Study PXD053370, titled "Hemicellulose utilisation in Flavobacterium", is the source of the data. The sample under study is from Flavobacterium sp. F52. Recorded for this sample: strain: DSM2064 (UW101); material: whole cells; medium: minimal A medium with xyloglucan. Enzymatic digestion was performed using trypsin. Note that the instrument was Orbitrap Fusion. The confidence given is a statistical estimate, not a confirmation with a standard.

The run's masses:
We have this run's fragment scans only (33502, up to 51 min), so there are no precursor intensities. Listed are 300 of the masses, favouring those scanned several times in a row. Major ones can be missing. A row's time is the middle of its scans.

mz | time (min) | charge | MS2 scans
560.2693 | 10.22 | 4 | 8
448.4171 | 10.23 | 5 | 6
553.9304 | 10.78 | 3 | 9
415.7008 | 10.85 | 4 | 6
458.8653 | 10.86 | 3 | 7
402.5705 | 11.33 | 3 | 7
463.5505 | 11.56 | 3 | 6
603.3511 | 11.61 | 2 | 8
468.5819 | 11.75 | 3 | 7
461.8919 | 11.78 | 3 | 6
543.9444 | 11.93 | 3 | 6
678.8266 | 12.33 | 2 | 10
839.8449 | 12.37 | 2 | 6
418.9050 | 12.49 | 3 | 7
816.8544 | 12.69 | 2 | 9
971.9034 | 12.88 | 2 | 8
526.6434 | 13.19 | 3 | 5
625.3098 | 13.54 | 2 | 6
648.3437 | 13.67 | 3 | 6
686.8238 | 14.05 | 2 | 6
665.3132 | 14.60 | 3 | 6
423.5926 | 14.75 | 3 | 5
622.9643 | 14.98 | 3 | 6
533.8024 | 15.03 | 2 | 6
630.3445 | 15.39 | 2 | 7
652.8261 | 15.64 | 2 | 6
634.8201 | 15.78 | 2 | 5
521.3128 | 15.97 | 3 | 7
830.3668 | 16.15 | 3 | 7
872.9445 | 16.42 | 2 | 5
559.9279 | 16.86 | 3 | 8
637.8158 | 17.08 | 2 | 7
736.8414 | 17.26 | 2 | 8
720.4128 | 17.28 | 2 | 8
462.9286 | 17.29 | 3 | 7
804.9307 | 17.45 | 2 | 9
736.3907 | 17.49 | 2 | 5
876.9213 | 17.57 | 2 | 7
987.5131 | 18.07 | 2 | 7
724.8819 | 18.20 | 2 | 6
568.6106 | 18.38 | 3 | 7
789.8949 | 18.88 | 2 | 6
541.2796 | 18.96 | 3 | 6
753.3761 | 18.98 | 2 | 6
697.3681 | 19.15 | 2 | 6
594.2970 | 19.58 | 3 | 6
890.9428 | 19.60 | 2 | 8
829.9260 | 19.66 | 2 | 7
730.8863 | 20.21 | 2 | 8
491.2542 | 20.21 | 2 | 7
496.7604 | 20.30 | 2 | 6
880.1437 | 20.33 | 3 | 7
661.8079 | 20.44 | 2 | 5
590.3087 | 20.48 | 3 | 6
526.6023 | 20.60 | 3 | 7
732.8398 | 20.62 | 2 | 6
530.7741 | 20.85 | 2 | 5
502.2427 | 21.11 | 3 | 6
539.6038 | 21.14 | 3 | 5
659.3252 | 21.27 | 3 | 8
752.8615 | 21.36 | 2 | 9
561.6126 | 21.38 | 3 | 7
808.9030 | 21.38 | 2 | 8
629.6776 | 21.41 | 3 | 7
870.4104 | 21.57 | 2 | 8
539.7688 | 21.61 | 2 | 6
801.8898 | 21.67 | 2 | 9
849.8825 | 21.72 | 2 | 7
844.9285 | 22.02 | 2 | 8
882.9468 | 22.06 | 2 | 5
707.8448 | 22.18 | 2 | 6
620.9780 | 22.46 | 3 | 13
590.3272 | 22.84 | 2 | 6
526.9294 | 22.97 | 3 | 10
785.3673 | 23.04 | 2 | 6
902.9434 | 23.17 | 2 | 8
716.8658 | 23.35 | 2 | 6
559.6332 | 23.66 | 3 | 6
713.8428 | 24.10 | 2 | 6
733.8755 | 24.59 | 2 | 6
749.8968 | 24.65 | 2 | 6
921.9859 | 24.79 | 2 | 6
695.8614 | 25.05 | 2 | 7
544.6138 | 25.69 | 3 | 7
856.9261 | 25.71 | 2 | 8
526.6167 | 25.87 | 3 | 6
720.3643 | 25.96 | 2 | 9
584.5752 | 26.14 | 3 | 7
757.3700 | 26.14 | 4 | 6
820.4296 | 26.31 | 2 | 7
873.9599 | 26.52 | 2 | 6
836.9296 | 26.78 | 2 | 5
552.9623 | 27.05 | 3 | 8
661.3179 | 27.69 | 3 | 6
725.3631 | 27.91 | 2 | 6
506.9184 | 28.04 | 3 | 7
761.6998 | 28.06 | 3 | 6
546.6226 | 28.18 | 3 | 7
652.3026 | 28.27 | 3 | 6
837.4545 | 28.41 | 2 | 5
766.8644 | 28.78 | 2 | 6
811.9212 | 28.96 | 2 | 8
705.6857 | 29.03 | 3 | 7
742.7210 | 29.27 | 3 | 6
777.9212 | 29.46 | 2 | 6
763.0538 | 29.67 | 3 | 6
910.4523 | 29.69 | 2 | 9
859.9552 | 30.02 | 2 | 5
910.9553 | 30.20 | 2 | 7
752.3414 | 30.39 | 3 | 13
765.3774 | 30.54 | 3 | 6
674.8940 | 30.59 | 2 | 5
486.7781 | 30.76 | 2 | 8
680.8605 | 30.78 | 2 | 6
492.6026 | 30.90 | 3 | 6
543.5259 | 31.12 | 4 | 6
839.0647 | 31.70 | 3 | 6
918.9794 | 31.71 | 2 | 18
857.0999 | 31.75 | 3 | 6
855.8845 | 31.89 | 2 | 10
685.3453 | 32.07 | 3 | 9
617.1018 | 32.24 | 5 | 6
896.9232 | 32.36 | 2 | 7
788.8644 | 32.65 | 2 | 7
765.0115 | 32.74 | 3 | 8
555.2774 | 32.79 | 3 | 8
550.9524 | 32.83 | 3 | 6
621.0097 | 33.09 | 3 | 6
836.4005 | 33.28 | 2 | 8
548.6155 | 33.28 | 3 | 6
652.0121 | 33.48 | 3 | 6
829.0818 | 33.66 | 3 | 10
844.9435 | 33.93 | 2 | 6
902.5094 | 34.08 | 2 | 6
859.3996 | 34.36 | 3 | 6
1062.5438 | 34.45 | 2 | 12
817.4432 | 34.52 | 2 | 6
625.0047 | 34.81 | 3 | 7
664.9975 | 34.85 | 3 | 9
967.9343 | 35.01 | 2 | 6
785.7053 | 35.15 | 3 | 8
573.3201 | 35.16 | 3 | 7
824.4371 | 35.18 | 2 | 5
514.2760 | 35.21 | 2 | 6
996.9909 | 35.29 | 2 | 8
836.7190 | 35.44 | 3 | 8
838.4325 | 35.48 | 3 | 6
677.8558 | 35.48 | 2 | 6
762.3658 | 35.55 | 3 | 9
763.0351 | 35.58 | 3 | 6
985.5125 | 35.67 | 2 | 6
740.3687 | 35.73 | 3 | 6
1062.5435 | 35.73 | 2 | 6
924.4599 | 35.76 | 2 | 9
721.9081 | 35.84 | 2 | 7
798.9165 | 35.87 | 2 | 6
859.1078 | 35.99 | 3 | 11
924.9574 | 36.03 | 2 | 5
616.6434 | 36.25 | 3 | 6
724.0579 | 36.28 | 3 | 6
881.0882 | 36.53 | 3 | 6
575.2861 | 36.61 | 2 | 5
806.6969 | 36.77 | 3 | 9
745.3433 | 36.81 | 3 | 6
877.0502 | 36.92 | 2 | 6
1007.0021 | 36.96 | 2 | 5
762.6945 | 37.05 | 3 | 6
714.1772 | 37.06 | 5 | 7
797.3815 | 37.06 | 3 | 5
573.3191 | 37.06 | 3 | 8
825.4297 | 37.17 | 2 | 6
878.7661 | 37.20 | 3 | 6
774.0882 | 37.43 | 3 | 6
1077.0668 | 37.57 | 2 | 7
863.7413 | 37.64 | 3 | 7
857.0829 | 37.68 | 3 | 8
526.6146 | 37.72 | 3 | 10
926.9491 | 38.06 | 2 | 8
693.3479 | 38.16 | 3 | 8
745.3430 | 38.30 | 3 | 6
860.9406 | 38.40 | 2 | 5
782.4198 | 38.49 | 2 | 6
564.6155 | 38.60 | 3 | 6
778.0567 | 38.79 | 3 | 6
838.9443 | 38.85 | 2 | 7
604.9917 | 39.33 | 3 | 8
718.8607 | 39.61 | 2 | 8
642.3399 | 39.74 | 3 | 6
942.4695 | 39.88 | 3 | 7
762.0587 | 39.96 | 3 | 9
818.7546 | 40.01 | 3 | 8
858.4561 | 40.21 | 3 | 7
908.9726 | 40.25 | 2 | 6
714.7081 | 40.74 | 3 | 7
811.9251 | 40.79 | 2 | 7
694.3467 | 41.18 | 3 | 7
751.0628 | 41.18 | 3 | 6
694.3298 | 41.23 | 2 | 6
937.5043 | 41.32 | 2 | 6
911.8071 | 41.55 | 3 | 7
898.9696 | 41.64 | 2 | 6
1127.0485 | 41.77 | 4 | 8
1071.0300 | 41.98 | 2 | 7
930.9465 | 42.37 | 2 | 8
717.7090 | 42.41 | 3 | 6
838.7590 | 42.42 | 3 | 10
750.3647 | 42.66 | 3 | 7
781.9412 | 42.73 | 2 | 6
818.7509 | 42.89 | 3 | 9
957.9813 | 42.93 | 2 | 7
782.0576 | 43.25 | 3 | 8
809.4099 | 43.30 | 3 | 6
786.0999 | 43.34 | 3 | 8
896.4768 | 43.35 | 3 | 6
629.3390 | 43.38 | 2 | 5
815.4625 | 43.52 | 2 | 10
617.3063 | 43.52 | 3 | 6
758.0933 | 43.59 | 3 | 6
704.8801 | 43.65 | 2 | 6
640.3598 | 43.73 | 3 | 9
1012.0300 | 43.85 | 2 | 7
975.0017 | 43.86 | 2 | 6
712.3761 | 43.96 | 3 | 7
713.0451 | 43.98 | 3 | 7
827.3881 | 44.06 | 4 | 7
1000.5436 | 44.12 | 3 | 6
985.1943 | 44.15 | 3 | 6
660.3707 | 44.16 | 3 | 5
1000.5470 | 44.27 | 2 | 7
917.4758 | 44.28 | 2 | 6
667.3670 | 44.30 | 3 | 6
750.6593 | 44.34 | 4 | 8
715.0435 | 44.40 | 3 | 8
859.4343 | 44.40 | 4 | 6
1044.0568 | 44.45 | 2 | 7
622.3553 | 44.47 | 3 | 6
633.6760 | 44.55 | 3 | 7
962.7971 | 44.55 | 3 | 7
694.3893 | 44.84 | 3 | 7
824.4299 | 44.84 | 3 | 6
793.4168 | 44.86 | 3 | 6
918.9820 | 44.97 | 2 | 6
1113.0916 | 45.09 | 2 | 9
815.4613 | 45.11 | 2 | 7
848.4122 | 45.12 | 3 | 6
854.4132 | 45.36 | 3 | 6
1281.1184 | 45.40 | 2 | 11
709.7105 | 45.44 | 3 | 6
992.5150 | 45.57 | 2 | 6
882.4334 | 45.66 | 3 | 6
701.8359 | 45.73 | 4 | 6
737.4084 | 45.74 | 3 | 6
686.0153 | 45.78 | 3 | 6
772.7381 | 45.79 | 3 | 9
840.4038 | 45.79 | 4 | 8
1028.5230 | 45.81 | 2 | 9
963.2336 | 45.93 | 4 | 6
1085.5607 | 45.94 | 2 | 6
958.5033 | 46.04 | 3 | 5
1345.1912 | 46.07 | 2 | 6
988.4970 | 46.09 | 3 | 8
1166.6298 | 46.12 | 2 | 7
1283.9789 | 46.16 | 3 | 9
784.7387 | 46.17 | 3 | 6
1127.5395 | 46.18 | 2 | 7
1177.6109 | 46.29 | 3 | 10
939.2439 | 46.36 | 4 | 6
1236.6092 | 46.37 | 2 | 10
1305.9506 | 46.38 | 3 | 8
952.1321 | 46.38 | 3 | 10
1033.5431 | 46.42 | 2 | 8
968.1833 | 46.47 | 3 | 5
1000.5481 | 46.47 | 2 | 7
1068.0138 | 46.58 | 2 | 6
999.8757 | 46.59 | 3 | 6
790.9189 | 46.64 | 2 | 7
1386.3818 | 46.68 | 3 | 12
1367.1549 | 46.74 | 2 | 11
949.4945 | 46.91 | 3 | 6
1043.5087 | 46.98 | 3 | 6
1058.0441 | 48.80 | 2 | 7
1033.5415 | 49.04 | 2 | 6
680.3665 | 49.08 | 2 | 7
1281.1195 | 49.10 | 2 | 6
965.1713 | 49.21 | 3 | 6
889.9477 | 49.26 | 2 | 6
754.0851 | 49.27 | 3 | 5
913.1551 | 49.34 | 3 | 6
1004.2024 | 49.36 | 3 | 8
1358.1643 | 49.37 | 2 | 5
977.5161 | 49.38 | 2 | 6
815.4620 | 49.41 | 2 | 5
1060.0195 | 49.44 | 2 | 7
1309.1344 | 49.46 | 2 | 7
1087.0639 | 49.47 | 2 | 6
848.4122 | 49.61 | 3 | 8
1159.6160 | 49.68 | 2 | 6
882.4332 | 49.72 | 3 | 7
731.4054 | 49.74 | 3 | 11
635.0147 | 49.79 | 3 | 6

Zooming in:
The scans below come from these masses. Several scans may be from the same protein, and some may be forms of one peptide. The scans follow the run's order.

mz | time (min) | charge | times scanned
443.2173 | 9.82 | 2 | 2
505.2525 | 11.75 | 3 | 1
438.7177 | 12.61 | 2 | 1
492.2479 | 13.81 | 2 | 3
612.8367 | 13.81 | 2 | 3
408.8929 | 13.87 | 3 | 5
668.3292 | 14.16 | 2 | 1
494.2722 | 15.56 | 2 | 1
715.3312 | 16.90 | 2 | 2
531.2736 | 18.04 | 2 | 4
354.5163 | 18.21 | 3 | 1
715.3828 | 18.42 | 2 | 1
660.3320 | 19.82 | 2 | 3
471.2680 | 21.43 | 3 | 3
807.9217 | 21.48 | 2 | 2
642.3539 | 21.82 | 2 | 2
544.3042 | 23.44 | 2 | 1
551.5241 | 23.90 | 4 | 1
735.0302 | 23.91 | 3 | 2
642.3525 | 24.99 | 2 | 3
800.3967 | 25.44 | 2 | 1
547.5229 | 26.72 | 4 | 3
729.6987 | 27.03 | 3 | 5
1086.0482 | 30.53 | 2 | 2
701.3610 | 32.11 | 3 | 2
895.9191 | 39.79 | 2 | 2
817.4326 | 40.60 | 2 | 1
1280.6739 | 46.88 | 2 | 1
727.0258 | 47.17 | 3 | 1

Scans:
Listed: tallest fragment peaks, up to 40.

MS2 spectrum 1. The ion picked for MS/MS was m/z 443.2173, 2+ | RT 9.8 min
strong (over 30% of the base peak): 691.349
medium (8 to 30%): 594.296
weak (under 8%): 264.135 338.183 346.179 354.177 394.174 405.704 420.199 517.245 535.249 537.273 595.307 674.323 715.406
Putative peptide: GHPGAQYR
Assignment confidence: near certain, 99%
Marked peaks: 338.18: y2, 346.18: y6(2+), 354.18: internal PGAQ, 420.20: b5, 537.27: y4, 594.30: y5, 674.32: y6-NH3, 691.35: y6

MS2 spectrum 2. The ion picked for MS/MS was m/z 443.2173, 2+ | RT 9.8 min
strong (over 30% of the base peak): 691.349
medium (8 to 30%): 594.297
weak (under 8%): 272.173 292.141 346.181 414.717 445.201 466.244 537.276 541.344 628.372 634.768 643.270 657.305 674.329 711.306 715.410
Same precursor as scan 1 and at about the same time. Shared peaks include scan 1's y4, y5, y6 and y6(2+).
Putative peptide: GHPGAQYR
Assignment confidence: near certain, 99%
Marked peaks: 292.14: b3, 346.18: y6(2+), 414.72: y7(2+), 466.24: y3, 537.28: y4, 594.30: y5, 674.33: y6-NH3, 691.35: y6

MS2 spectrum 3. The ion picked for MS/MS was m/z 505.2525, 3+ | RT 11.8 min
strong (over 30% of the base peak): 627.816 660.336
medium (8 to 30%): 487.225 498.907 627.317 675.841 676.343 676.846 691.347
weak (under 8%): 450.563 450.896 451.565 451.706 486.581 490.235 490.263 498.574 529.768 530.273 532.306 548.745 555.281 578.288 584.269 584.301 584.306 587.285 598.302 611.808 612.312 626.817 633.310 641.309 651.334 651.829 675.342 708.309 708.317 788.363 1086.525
Putative peptide: GHPGAQYRDNALSK
Assignment confidence: very likely, 90%
Marked peaks: 532.31: y5, 548.75: b10(2+), 584.27: b11(2+), 611.81: y11(2+), 612.31: y11(2+) iso1, 651.33: y12-H2O(2+), 651.83: y12-NH3(2+), 660.34: y12(2+)

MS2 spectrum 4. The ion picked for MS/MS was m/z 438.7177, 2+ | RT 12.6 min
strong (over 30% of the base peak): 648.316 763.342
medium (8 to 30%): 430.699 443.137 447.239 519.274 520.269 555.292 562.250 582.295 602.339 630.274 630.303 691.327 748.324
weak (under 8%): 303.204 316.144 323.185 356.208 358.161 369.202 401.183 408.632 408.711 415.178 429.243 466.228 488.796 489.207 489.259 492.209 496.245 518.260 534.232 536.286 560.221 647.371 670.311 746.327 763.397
Putative peptide: IDESEVGK
Assignment confidence: very likely, 95%
Marked peaks: 303.20: y3, 358.16: b3, 519.27: y5, 630.30: y6-H2O, 648.32: y6, 763.34: y7

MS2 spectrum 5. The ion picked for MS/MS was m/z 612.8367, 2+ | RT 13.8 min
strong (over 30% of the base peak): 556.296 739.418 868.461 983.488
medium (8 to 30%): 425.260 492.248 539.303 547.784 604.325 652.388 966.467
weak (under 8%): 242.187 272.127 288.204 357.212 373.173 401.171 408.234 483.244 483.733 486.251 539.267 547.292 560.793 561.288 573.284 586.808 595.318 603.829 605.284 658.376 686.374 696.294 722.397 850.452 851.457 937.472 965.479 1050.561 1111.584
Putative peptide: LKDESLNHLR
Assignment confidence: near certain, 99%
Marked peaks: 242.19: b2, 288.20: y2, 357.21: b3, 373.17: internal KDE, 408.23: y3-NH3, 425.26: y3, 483.24: y8-H2O(2+), 483.73: y8-NH3(2+), 486.25: b4, 492.25: y8(2+), 539.30: y4, 547.29: y9-H2O(2+), 547.78: y9-NH3(2+), 556.30: y9(2+), 573.28: b5, 603.83: parent-H2O(2+), 604.33: parent-NH3(2+), 652.39: y5, 658.38: a6, 686.37: b6, 722.40: y6-NH3, 739.42: y6, 850.45: y7-H2O, 851.46: y7-H2O iso1, 868.46: y7, 937.47: b8, 965.48: y8-H2O, 966.47: y8-NH3, 983.49: y8, 1050.56: b9, 1111.58: y9

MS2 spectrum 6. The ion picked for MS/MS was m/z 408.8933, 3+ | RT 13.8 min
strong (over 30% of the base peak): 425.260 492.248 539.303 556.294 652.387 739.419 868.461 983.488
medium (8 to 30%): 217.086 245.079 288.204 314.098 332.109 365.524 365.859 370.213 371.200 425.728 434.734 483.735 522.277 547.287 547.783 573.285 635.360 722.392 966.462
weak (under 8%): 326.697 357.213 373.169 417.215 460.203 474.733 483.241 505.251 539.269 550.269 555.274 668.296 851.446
Same neutral mass as scan 5, in a different charge state and at about the same time. The peaks in common include that scan's y3, y4, y5, y6, y7, y8, y8(2+) and y9(2+).
Putative peptide: LKDESLNHLR
Assignment confidence: near certain, 99%
Marked peaks: 288.20: y2, 314.10: internal DES-H2O, 326.70: y5(2+), 332.11: internal DES, 357.21: b3, 370.21: y6(2+), 371.20: y9(3+), 373.17: internal KDE, 425.26: y3, 425.73: y7-H2O(2+), 434.73: y7(2+), 460.20: internal KDES, 483.24: y8-H2O(2+), 483.74: y8-NH3(2+), 492.25: y8(2+), 522.28: y4-NH3, 539.30: y4, 547.29: y9-H2O(2+), 547.78: y9-NH3(2+), 555.27: b5-H2O, 556.29: y9(2+), 573.29: b5, 635.36: y5-NH3, 652.39: y5, 722.39: y6-NH3, 739.42: y6, 868.46: y7, 966.46: y8-NH3, 983.49: y8

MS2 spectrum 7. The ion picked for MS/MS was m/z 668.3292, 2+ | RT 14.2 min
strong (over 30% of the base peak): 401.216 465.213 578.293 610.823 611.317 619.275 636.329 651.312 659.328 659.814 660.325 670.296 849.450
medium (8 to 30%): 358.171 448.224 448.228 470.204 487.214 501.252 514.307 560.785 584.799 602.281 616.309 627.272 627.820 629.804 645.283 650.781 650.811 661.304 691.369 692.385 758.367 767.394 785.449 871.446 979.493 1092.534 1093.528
Putative peptide: DKNEGTLIGNM[Oxidation]K
Assignment confidence: near certain, 99%
Marked peaks: 358.17: b3, 401.22: y4-CH4SO, 465.21: y4, 487.21: b4, 578.29: y5, 610.82: y11(2+), 627.27: b6-H2O, 636.33: parent-CH4SO(2+), 645.28: b6, 659.33: parent-H2O(2+), 659.81: parent-NH3(2+), 691.37: y6, 758.37: b7, 785.45: y8-CH4SO, 849.45: y8, 871.45: b8, 1092.53: y10

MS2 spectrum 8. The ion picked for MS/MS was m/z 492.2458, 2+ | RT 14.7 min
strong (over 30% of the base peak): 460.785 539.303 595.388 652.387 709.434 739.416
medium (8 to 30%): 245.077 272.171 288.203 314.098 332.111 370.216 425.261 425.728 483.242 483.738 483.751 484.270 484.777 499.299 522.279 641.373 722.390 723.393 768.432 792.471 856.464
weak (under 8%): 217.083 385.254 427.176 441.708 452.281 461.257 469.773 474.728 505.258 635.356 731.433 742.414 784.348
Against scan 6, this peptide measures about 241.18 Da lighter. Shared peaks include scan 6's y2, y3, y4, y5, y6 and y6(2+). Shifted by that mass: that scan's b5 to 332.11 (b3 here).
Putative peptide: DESLNHLR
Assignment confidence: near certain, 99%
Marked peaks: 217.08: a2, 245.08: b2, 288.20: y2, 314.10: b3-H2O, 332.11: b3, 370.22: y6(2+), 425.26: y3, 425.73: y7-H2O(2+), 427.18: b4-H2O, 483.24: parent-H2O(2+), 483.74: parent-NH3(2+), 522.28: y4-NH3, 539.30: y4, 635.36: y5-NH3, 652.39: y5, 722.39: y6-NH3, 739.42: y6
Probably co-isolated: KM[Oxidation]NPIIPR (2+), giving 272.17: y2, 385.25: y3, 595.39: y5, 709.43: y6, 856.46: y7

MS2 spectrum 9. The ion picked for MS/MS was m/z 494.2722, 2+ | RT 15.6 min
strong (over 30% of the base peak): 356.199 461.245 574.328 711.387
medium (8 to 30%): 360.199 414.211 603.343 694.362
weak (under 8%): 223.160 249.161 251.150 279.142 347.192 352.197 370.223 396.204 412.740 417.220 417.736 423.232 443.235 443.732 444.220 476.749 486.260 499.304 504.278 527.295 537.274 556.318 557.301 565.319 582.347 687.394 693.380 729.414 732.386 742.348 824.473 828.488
Putative peptide: YIHLTANR
Assignment confidence: near certain, 99%
Marked peaks: 249.16: a2, 251.15: internal IH, 347.19: y6-H2O(2+), 352.20: internal HLT, 356.20: y6(2+), 360.20: y3, 396.20: b3-H2O, 412.74: y7(2+), 414.21: b3, 423.23: internal HLTA, 443.24: y4-H2O, 444.22: y4-NH3, 461.25: y4, 499.30: a4, 527.30: b4, 556.32: y5-H2O, 557.30: y5-NH3, 574.33: y5, 693.38: y6-H2O, 694.36: y6-NH3, 711.39: y6, 824.47: y7

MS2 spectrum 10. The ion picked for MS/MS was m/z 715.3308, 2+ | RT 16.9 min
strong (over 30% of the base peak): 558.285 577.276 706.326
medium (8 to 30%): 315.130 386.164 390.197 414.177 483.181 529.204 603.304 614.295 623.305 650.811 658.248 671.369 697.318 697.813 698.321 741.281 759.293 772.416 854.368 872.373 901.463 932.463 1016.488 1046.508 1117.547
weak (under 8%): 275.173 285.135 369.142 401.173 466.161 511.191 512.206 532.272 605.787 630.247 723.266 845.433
Putative peptide: EFHDETLPADGAK
Assignment confidence: near certain, 99%
Marked peaks: 275.17: y3, 285.14: internal FH, 315.13: internal ADGA, 390.20: y4, 414.18: b3, 483.18: internal HDET, 511.19: b4-H2O, 529.20: b4, 558.29: y6, 577.28: y11(2+), 630.25: a5, 650.81: y12(2+), 658.25: b5, 671.37: y7, 706.33: parent-H2O(2+), 741.28: b6-H2O, 759.29: b6, 772.42: y8, 854.37: b7-H2O, 872.37: b7, 901.46: y9, 1016.49: y10

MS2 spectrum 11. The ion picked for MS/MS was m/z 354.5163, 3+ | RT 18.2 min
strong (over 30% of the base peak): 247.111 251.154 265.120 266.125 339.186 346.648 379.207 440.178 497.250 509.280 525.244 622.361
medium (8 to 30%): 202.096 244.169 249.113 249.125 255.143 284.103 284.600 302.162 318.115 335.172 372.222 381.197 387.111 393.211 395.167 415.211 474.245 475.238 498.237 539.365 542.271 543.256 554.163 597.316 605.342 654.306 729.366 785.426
Putative peptide: FEYLHQPK
Assignment confidence: near certain, 99%
Marked peaks: 249.13: a2, 255.14: y4(2+), 372.22: y3, 379.21: internal LHQ, 393.21: y6(2+), 440.18: b3, 509.28: y4, 542.27: internal YLHQ, 543.26: internal EYLH, 605.34: y5-NH3, 622.36: y5, 785.43: y6

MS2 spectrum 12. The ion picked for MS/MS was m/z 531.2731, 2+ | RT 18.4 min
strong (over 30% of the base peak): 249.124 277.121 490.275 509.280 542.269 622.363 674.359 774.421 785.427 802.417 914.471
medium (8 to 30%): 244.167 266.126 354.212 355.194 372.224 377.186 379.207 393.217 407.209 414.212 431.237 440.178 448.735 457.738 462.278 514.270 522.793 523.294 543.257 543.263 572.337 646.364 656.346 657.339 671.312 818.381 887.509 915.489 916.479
Same neutral mass as scan 11, in a different charge state and at about the same time. Recurring here: that scan's b3, y3, y4, y5, y6 and y6(2+).
Putative peptide: FEYLHQPK
Assignment confidence: near certain, 99%
Marked peaks: 244.17: y2, 249.12: a2, 277.12: b2, 354.21: y3-H2O, 355.19: y3-NH3, 372.22: y3, 379.21: internal LHQ, 393.22: y6(2+), 414.21: internal YLH, 440.18: b3, 448.74: y7-H2O(2+), 457.74: y7(2+), 509.28: y4, 542.27: internal YLHQ, 543.26: internal EYLH, 622.36: y5, 785.43: y6, 818.38: b6, 914.47: y7

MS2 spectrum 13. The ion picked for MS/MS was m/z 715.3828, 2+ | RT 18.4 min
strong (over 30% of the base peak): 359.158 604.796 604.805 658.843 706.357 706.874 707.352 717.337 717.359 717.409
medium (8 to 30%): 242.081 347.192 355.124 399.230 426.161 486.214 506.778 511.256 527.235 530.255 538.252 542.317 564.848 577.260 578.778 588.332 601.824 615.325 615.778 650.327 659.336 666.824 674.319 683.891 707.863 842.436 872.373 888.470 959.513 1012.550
Putative peptide: ISQEIRDVAAAEK
Assignment confidence: very likely, 90%
Marked peaks: 347.19: y3, 506.78: b9(2+), 588.33: y6, 615.33: y11(2+), 650.33: y12-NH3(2+), 658.84: y12(2+), 706.87: parent-NH3(2+), 842.44: b7, 1012.55: b9

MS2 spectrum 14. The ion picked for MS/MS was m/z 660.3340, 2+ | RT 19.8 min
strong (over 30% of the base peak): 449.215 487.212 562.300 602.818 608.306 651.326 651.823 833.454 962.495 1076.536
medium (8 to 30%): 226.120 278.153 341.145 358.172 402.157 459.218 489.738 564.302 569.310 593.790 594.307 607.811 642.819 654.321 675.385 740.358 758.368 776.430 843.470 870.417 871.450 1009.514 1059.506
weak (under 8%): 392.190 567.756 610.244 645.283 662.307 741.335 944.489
Against scan 7, the neutral mass is about 15.99 Da lighter. Recurring here: that scan's b3, b4, b6, b7 and b8. Moved by the same mass: that scan's y4 to 449.22, y5 to 562.30, y6 to 675.39, y8 to 833.45, y10 to 1076.54.
Putative peptide: DKNEGTLIGNMK
Assignment confidence: near certain, 99%
Marked peaks: 226.12: b2-H2O, 278.15: y2, 341.15: b3-NH3, 358.17: b3, 392.19: y3, 449.22: y4, 459.22: a4, 487.21: b4, 562.30: y5, 594.31: y11-NH3(2+), 602.82: y11(2+), 645.28: b6, 651.33: parent-H2O(2+), 651.82: parent-NH3(2+), 675.39: y6, 740.36: b7-H2O, 741.34: b7-NH3, 758.37: b7, 776.43: y7, 833.45: y8, 871.45: b8, 944.49: y9-H2O, 962.50: y9, 1059.51: y10-NH3, 1076.54: y10

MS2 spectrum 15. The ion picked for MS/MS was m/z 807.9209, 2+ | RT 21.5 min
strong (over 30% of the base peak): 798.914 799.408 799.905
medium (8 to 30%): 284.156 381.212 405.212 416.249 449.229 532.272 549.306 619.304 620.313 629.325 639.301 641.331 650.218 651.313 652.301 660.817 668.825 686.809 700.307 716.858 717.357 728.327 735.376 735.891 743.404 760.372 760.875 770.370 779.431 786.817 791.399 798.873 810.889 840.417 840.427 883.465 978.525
Putative peptide: ENQRIELLNEQTK
Assignment confidence: near certain, 99%
Marked peaks: 619.30: y5, 620.31: b10(2+), 641.33: b5, 743.40: y12(2+), 770.37: b6, 798.91: parent-H2O(2+), 799.41: parent-NH3(2+), 799.91: parent-NH3(2+) iso1, 883.47: b7, 978.53: b8-H2O

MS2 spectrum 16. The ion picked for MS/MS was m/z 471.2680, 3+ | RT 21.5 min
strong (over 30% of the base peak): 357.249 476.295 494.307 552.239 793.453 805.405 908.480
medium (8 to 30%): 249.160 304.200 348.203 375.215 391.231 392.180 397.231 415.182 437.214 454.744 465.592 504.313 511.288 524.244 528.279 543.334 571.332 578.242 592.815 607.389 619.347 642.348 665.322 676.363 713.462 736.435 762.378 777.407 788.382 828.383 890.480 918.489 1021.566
Putative peptide: KVYIDGEIHPIK
Assignment confidence: near certain, 99%
Marked peaks: 304.20: y5(2+), 348.20: internal IHP, 357.25: y3, 391.23: b3, 392.18: internal YID, 397.23: y7(2+), 415.18: internal IDGE, 437.21: internal GEIH, 454.74: y8(2+), 465.59: parent-NH3(3+), 476.30: y4-H2O, 494.31: y4, 504.31: b4, 511.29: y9(2+), 528.28: b9(2+), 592.82: y10(2+), 607.39: y5, 619.35: b5, 642.35: y11(2+), 676.36: b6, 736.44: y6, 777.41: a7, 788.38: b7-NH3, 793.45: y7, 805.41: b7, 890.48: y8-H2O, 908.48: y8, 918.49: b8, 1021.57: y9

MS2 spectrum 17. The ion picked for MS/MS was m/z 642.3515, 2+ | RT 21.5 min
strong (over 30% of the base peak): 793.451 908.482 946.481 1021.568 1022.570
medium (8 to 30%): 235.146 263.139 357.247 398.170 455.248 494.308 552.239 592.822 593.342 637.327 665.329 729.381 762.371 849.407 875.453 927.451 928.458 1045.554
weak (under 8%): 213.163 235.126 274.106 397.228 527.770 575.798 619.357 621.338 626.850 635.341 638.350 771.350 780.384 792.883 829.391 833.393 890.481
Compared with scan 16, the neutral mass is about 128.09 Da lighter. Recurring here: that scan's y3, y4, y7, y7(2+), y8, y9 and y10(2+). Shifted by that mass: that scan's b3 to 263.14 (b2 here).
Putative peptide: VYIDGEIHPIK
Assignment confidence: near certain, 99%
Marked peaks: 235.15: a2, 263.14: b2, 357.25: y3, 397.23: y7(2+), 494.31: y4, 592.82: y10(2+), 793.45: y7, 890.48: y8-H2O, 908.48: y8, 927.45: b8, 928.46: b8 iso1, 1021.57: y9, 1022.57: y9 iso1

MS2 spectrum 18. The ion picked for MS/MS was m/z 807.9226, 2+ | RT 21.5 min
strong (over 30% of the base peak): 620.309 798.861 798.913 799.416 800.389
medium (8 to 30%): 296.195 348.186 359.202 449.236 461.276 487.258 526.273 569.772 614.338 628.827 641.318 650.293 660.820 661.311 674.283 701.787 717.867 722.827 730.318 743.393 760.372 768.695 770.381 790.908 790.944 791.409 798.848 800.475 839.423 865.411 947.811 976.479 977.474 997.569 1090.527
Same precursor as scan 15 and at about the same time. The peaks in common include that scan's b6, b10(2+) and y12(2+).
Putative peptide: ENQRIELLNEQTK
Assignment confidence: very likely, 90%
Marked peaks: 487.26: y4-H2O, 620.31: b10(2+), 743.39: y12(2+), 770.38: b6, 798.91: parent-H2O(2+), 799.42: parent-NH3(2+)

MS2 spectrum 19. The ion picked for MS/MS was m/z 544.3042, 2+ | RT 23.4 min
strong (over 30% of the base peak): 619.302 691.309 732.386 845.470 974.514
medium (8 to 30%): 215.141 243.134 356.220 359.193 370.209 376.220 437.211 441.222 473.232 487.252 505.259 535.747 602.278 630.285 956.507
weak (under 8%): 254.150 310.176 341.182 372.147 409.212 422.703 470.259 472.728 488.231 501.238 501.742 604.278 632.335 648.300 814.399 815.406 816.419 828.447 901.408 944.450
Putative peptide: IELLNEQTK
Assignment confidence: near certain, 99%
Marked peaks: 215.14: a2, 243.13: b2, 356.22: b3, 359.19: y3-NH3, 372.15: internal NEQ, 376.22: y3, 470.26: internal ELLN, 487.25: y4-H2O, 488.23: y4-NH3, 505.26: y4, 602.28: y5-NH3, 619.30: y5, 732.39: y6, 828.45: y7-NH3, 845.47: y7, 956.51: y8-H2O, 974.51: y8

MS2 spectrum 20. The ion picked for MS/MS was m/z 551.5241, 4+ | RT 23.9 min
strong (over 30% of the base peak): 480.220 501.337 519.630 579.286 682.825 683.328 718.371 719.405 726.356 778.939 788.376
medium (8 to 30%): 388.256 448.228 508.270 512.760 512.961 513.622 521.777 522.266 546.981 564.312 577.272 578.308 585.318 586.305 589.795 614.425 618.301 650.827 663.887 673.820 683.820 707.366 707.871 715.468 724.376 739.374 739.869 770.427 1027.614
Putative peptide: HDVQVFIEGPGHVPM[Oxidation]HM[Oxidation]IK
Assignment confidence: very likely, 90%
Marked peaks: 480.22: b4, 512.76: y8(2+), 579.29: b5, 586.31: y11-CH4SO(2+), 589.80: y10(2+), 618.30: y11(2+), 650.83: y12-CH4SO(2+), 673.82: y12-H2O(2+), 682.83: y12(2+), 683.33: y12(2+) iso1, 707.37: y13-CH4SO(2+), 707.87: y13-CH4SO(2+) iso1, 724.38: y6-CH4SO, 726.36: b6, 739.37: y13(2+), 788.38: y6

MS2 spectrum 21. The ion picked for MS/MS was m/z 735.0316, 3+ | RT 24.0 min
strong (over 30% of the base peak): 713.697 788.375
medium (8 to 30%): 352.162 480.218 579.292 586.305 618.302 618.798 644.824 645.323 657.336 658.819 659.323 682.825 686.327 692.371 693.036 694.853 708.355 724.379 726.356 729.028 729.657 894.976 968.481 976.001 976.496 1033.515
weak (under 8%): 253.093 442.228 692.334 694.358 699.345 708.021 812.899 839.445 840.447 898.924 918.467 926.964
Same neutral mass as scan 20, at another charge and at about the same time. Recurring here: that scan's b4, b5, b6, y6, y11(2+) and y12(2+).
Putative peptide: HDVQVFIEGPGHVPM[Oxidation]HM[Oxidation]IK
Assignment confidence: near certain, 99%
Marked peaks: 253.09: b2, 352.16: b3, 442.23: internal DVQV, 480.22: b4, 579.29: b5, 586.31: y11-CH4SO(2+), 618.30: y11(2+), 618.80: y11(2+) iso1, 658.82: b12(2+), 659.32: b12(2+) iso1, 682.83: y12(2+), 699.35: b13-H2O(2+), 708.36: b13(2+), 713.70: parent-CH4SO(3+), 724.38: y6-CH4SO, 726.36: b6, 729.03: parent-H2O(3+), 788.38: y6, 812.90: y14(2+), 839.45: b7, 898.92: b16(2+), 968.48: b8, 976.00: y17(2+), 976.50: y17(2+) iso1, 1033.52: y18(2+)

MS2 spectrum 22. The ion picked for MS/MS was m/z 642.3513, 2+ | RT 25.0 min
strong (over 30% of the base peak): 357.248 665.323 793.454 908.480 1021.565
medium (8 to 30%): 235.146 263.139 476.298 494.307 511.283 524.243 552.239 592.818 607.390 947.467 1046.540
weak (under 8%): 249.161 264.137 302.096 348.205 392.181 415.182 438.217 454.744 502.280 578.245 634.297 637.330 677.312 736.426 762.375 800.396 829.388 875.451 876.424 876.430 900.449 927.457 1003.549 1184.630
Same precursor as scan 17, but 3 min later. Shared peaks include scan 17's b2, b8, y3, y4, y7, y8, y9 and y10(2+).
Putative peptide: VYIDGEIHPIK
Assignment confidence: near certain, 99%
Marked peaks: 235.15: a2, 263.14: b2, 302.10: internal DGE, 357.25: y3, 392.18: internal YID, 415.18: internal IDGE, 454.74: y8(2+), 476.30: y4-H2O, 494.31: y4, 502.28: y9-H2O(2+), 511.28: y9(2+), 592.82: y10(2+), 607.39: y5, 677.31: b6, 736.43: y6, 793.45: y7, 908.48: y8, 927.46: b8, 1003.55: y9-H2O, 1021.57: y9, 1184.63: y10

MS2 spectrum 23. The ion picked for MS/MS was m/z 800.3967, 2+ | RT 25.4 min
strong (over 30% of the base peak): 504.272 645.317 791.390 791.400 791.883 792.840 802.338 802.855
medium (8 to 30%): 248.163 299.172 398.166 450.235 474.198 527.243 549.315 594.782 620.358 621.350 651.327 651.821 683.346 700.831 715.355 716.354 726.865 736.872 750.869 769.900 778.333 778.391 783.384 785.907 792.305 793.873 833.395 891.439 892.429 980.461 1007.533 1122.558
Putative peptide: FSSGVDVGYYPRPR
Assignment confidence: very likely, 90%
Marked peaks: 504.27: y8(2+), 683.35: y12(2+), 726.87: y13(2+), 791.39: parent-H2O(2+), 791.88: parent-NH3(2+), 891.44: y7-NH3, 1007.53: y8, 1122.56: y9

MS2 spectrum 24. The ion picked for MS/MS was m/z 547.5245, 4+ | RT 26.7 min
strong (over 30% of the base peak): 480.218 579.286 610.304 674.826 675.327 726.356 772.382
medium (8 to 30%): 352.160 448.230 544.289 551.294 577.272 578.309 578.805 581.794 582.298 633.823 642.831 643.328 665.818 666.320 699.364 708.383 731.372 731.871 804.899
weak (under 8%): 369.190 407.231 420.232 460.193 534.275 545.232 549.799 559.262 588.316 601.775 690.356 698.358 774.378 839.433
Compared with scan 20, the neutral mass is about 16.00 Da lighter. Shared peaks include scan 20's b4, b5 and b6. Shifted by that mass, divided by the ion's charge: that scan's y6 to 772.38, y10(2+) to 581.79, y11(2+) to 610.30, y12(2+) to 674.83, y13(2+) to 731.37.
Putative peptide: HDVQVFIEGPGHVPMHM[Oxidation]IK
Assignment confidence: near certain, 99%
Marked peaks: 352.16: b3, 407.23: y3, 480.22: b4, 544.29: y4, 551.29: a5, 578.31: y11-CH4SO(2+), 579.29: b5, 581.79: y10(2+), 610.30: y11(2+), 642.83: y12-CH4SO(2+), 643.33: y12-CH4SO(2+) iso1, 665.82: y12-H2O(2+), 666.32: y12-H2O(2+) iso1, 674.83: y12(2+), 675.33: y5, 698.36: a6, 699.36: y13-CH4SO(2+), 708.38: y6-CH4SO, 726.36: b6, 731.37: y13(2+), 731.87: y13(2+) iso1, 772.38: y6, 804.90: y14(2+), 839.43: b7

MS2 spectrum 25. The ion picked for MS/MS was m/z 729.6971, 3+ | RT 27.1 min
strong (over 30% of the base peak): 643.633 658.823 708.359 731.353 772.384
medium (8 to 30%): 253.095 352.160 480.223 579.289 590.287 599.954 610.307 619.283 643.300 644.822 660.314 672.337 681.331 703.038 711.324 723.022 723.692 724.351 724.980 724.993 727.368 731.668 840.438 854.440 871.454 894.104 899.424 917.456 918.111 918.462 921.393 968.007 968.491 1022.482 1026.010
Putative peptide: HDVQVFIEGPGHVPM[Oxidation]HMIK
Assignment confidence: toss-up, 50%
Could also be: HDVQVFIEGPGHVPMHM[Oxidation]IK (toss-up, 40%)
These differ only in where the modification sits.
Marked peaks for the leading candidate: 253.10: b2, 352.16: b3, 480.22: b4, 579.29: b5, 590.29: b11(2+), 610.31: y11(2+), 658.82: b12(2+), 708.36: b13(2+), 723.69: parent-H2O(3+), 772.38: y6, 854.44: y15(2+), 871.45: y7, 918.46: y16(2+), 968.01: y17(2+), 968.49: b8

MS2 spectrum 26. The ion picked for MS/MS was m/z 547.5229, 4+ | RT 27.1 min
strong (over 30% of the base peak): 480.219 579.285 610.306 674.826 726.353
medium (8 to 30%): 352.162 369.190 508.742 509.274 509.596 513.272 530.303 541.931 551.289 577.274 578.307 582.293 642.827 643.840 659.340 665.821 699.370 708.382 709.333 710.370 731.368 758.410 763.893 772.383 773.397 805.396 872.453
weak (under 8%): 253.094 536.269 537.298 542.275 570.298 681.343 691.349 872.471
Putative peptide: HDVQVFIEGPGHVPMHM[Oxidation]IK
Assignment confidence: toss-up, 50%
Could also be: HDVQVFIEGPGHVPM[Oxidation]HMIK (toss-up, 40%)
These differ only in where the modification sits.
Marked peaks for the leading candidate: 253.09: b2, 352.16: b3, 480.22: b4, 551.29: a5, 578.31: y11-CH4SO(2+), 579.29: b5, 610.31: y11(2+), 642.83: y12-CH4SO(2+), 665.82: y12-H2O(2+), 674.83: y12(2+), 699.37: y13-CH4SO(2+), 708.38: y6-CH4SO, 709.33: b6-NH3, 726.35: b6, 731.37: y13(2+), 772.38: y6

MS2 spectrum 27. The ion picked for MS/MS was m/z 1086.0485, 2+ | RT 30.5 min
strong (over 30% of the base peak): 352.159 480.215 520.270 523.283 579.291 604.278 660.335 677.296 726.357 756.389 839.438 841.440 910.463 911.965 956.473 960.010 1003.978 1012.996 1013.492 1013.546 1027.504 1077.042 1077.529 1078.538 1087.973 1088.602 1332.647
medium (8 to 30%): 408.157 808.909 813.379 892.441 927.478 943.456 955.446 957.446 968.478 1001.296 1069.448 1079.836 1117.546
Compared with scan 24, this peptide measures about 15.99 Da lighter. The peaks in common include scan 24's b3, b4, b5, b6 and b7. Shifted by that mass: scan 24's y6 to 756.39.
Putative peptide: HDVQVFIEGPGHVPMHMIK
Assignment confidence: near certain, 98%
Marked peaks: 352.16: b3, 480.22: b4, 579.29: b5, 726.36: b6, 756.39: y6, 839.44: b7, 910.46: y16(2+), 960.01: y17(2+), 968.48: b8, 1003.98: b18-H2O(2+), 1013.00: b18(2+), 1013.49: b18(2+) iso1, 1077.04: parent-H2O(2+), 1077.53: parent-NH3(2+), 1332.65: y12

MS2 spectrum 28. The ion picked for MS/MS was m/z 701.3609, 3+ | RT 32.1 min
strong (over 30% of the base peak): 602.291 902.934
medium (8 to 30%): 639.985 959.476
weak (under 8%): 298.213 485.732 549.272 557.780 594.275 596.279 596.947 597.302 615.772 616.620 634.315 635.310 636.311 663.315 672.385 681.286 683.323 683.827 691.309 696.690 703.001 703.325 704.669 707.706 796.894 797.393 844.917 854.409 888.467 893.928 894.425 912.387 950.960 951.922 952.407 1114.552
Putative peptide: AIIPN[Deamidated]NINHPESEPMIVGR
Assignment confidence: toss-up, 45%
Could also be: AIIPNNIN[Deamidated]HPESEPMIVGR (long shot, 30%); AIIPNN[Deamidated]INHPESEPMIVGR (long shot, 15%)
These differ only in where the modification sits.
Marked peaks for the leading candidate: 298.21: b3, 549.27: y10-NH3(2+), 557.78: y10(2+), 602.29: y16(3+), 639.99: y17(3+), 672.39: y6, 691.31: internal PN[Deamidated]NINH, 796.89: y14(2+), 797.39: y14(2+) iso1, 854.41: y15(2+), 888.47: y8, 893.93: y16-H2O(2+), 894.43: y16-NH3(2+), 902.93: y16(2+), 950.96: y17-NH3(2+), 959.48: y17(2+), 1114.55: y10

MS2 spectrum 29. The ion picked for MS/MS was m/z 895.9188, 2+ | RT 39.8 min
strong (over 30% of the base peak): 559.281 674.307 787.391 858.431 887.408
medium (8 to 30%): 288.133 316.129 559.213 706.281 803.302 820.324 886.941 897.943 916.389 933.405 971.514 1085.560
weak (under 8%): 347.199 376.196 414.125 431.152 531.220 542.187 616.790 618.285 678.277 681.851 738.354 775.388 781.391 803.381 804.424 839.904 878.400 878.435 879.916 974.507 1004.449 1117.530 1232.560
Putative peptide: WEDQFNLALDPDTAR
Assignment confidence: near certain, 99%
Marked peaks: 288.13: a2, 316.13: b2, 347.20: y3, 431.15: b3, 531.22: a4, 542.19: b4-NH3, 559.21: b4, 559.28: y5, 674.31: y6, 706.28: b5, 738.35: y13(2+), 787.39: y7, 803.30: b6-NH3, 820.32: b6, 858.43: y8, 887.41: parent-NH3(2+), 916.39: b7-NH3, 933.41: b7, 971.51: y9, 1004.45: b8, 1085.56: y10, 1117.53: b9, 1232.56: b10

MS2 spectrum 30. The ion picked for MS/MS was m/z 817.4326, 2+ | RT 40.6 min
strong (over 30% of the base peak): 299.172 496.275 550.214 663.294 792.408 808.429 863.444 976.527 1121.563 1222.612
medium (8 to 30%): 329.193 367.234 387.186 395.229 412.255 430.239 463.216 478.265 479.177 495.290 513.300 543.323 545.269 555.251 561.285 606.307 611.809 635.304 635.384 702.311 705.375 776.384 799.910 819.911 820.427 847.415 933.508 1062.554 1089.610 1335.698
Putative peptide: QGIITPEMEYIAIR
Assignment confidence: very likely, 90%
Marked peaks: 299.17: b3, 395.23: b4-NH3, 412.26: b4, 495.29: b5-H2O, 496.28: b5-NH3, 513.30: b5, 561.29: y9(2+), 611.81: y10(2+), 635.38: y5, 808.43: parent-H2O(2+), 1121.56: y9, 1222.61: y10, 1335.70: y11
Probably co-isolated: LDGTWELNYITGPR (2+), giving 329.19: y3, 387.19: b4, 430.24: y4, 543.32: y5, 702.31: b6, 820.43: y7, 933.51: y8, 1062.55: y9

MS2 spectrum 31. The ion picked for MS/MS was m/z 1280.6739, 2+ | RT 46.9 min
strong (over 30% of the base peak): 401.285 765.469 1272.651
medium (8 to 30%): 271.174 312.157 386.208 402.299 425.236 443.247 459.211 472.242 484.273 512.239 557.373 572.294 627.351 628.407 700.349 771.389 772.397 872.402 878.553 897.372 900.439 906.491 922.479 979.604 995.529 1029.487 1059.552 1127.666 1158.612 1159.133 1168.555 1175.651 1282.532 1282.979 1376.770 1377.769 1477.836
Putative peptide: DTLIEQAEQGVSYFTIHAGVLLR
Assignment confidence: near certain, 99%
Marked peaks: 271.17: y2-NH3, 312.16: b3-H2O, 401.29: y3, 425.24: b4-H2O, 443.25: b4, 484.27: internal LIEQ, 557.37: y5, 572.29: b5, 628.41: y6, 700.35: b6, 765.47: y7, 771.39: b7, 878.55: y8, 900.44: b8, 922.48: y17-NH3(2+), 979.60: y9, 1059.55: y19(2+), 1376.77: y12, 1377.77: y12 iso1

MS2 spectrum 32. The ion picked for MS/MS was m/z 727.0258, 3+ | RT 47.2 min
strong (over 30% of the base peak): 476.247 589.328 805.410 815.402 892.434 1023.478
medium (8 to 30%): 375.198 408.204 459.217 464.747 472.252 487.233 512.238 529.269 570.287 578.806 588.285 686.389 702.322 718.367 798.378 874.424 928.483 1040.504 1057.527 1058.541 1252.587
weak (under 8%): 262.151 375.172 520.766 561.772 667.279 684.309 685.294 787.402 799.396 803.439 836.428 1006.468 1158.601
Putative peptide: NQMLTNLLEVMSSELTNNK
Assignment confidence: near certain, 99%
Marked peaks: 375.20: y3, 459.22: y4-NH3, 476.25: y4, 487.23: b4, 512.24: y9(2+), 561.77: y10(2+), 588.29: b5, 589.33: y5, 684.31: b6-H2O, 685.29: b6-NH3, 702.32: b6, 718.37: y6, 787.40: y7-H2O, 798.38: b7-NH3, 805.41: y7, 815.40: b7, 874.42: y8-H2O, 892.43: y8, 928.48: b8, 1006.47: y9-NH3, 1023.48: y9, 1040.50: b9-NH3, 1057.53: b9

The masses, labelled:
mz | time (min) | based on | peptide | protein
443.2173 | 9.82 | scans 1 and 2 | GHPGAQYR | thiC
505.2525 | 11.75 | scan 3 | GHPGAQYRDNALSK | thiC
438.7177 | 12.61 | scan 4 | IDESEVGK | RND family efflux transporter MFP subunit (A0A444VTF0)
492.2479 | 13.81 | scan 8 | DESLNHLR | thiC
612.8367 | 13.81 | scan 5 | LKDESLNHLR | thiC
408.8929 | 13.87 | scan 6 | LKDESLNHLR | thiC
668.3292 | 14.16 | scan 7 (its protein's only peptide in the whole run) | DKNEGTLIGNM[Oxidation]K | Lipoprotein (A0A444VV32) (rests on one peptide)
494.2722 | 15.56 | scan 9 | YIHLTANR | thiC
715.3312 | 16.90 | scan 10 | EFHDETLPADGAK | thiC
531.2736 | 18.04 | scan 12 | FEYLHQPK | thiC
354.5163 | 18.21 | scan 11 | FEYLHQPK | thiC
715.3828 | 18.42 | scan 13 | ISQEIRDVAAAEK | thiC
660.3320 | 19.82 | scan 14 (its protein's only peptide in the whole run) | DKNEGTLIGNMK | Lipoprotein (A0A444VV32) (rests on one peptide)
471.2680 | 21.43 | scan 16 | KVYIDGEIHPIK | thiC
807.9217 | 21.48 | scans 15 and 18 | ENQRIELLNEQTK | thiC
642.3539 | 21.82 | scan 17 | VYIDGEIHPIK | thiC
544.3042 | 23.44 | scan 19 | IELLNEQTK | thiC
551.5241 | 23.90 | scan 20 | HDVQVFIEGPGHVPM[Oxidation]HM[Oxidation]IK | thiC
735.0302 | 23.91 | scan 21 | HDVQVFIEGPGHVPM[Oxidation]HM[Oxidation]IK | thiC
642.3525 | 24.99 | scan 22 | VYIDGEIHPIK | thiC
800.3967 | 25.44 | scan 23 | FSSGVDVGYYPRPR | -
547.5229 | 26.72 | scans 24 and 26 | HDVQVFIEGPGHVPMHM[Oxidation]IK | thiC
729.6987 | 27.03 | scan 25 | HDVQVFIEGPGHVPM[Oxidation]HMIK (site uncertain) | thiC
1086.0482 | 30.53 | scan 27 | HDVQVFIEGPGHVPMHMIK | thiC
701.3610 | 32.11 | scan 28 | AIIPN[Deamidated]NINHPESEPMIVGR (site uncertain) | thiC
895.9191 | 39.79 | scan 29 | WEDQFNLALDPDTAR | thiC
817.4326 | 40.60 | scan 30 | QGIITPEMEYIAIR | thiC
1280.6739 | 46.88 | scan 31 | DTLIEQAEQGVSYFTIHAGVLLR | thiC
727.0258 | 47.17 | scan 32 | NQMLTNLLEVMSSELTNNK | -

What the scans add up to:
- Scans 1, 2, 3, 5, 6, 8, 9, 10, 11, 12, 13, 15, 16, 17, 18, 19, 20, 21, 22, 24, 25, 26, 27, 28, 29, 30 and 31: 17 peptides of Phosphomethylpyrimidine synthase (thiC, A0ABY0L5B1, Flavobacterium anhuiense). These scans cover residues 17-28, 103-120, 136-162, 196-214, 301-331, 410-428, 513-526, 533-560 and 577-589 of its 607 residues.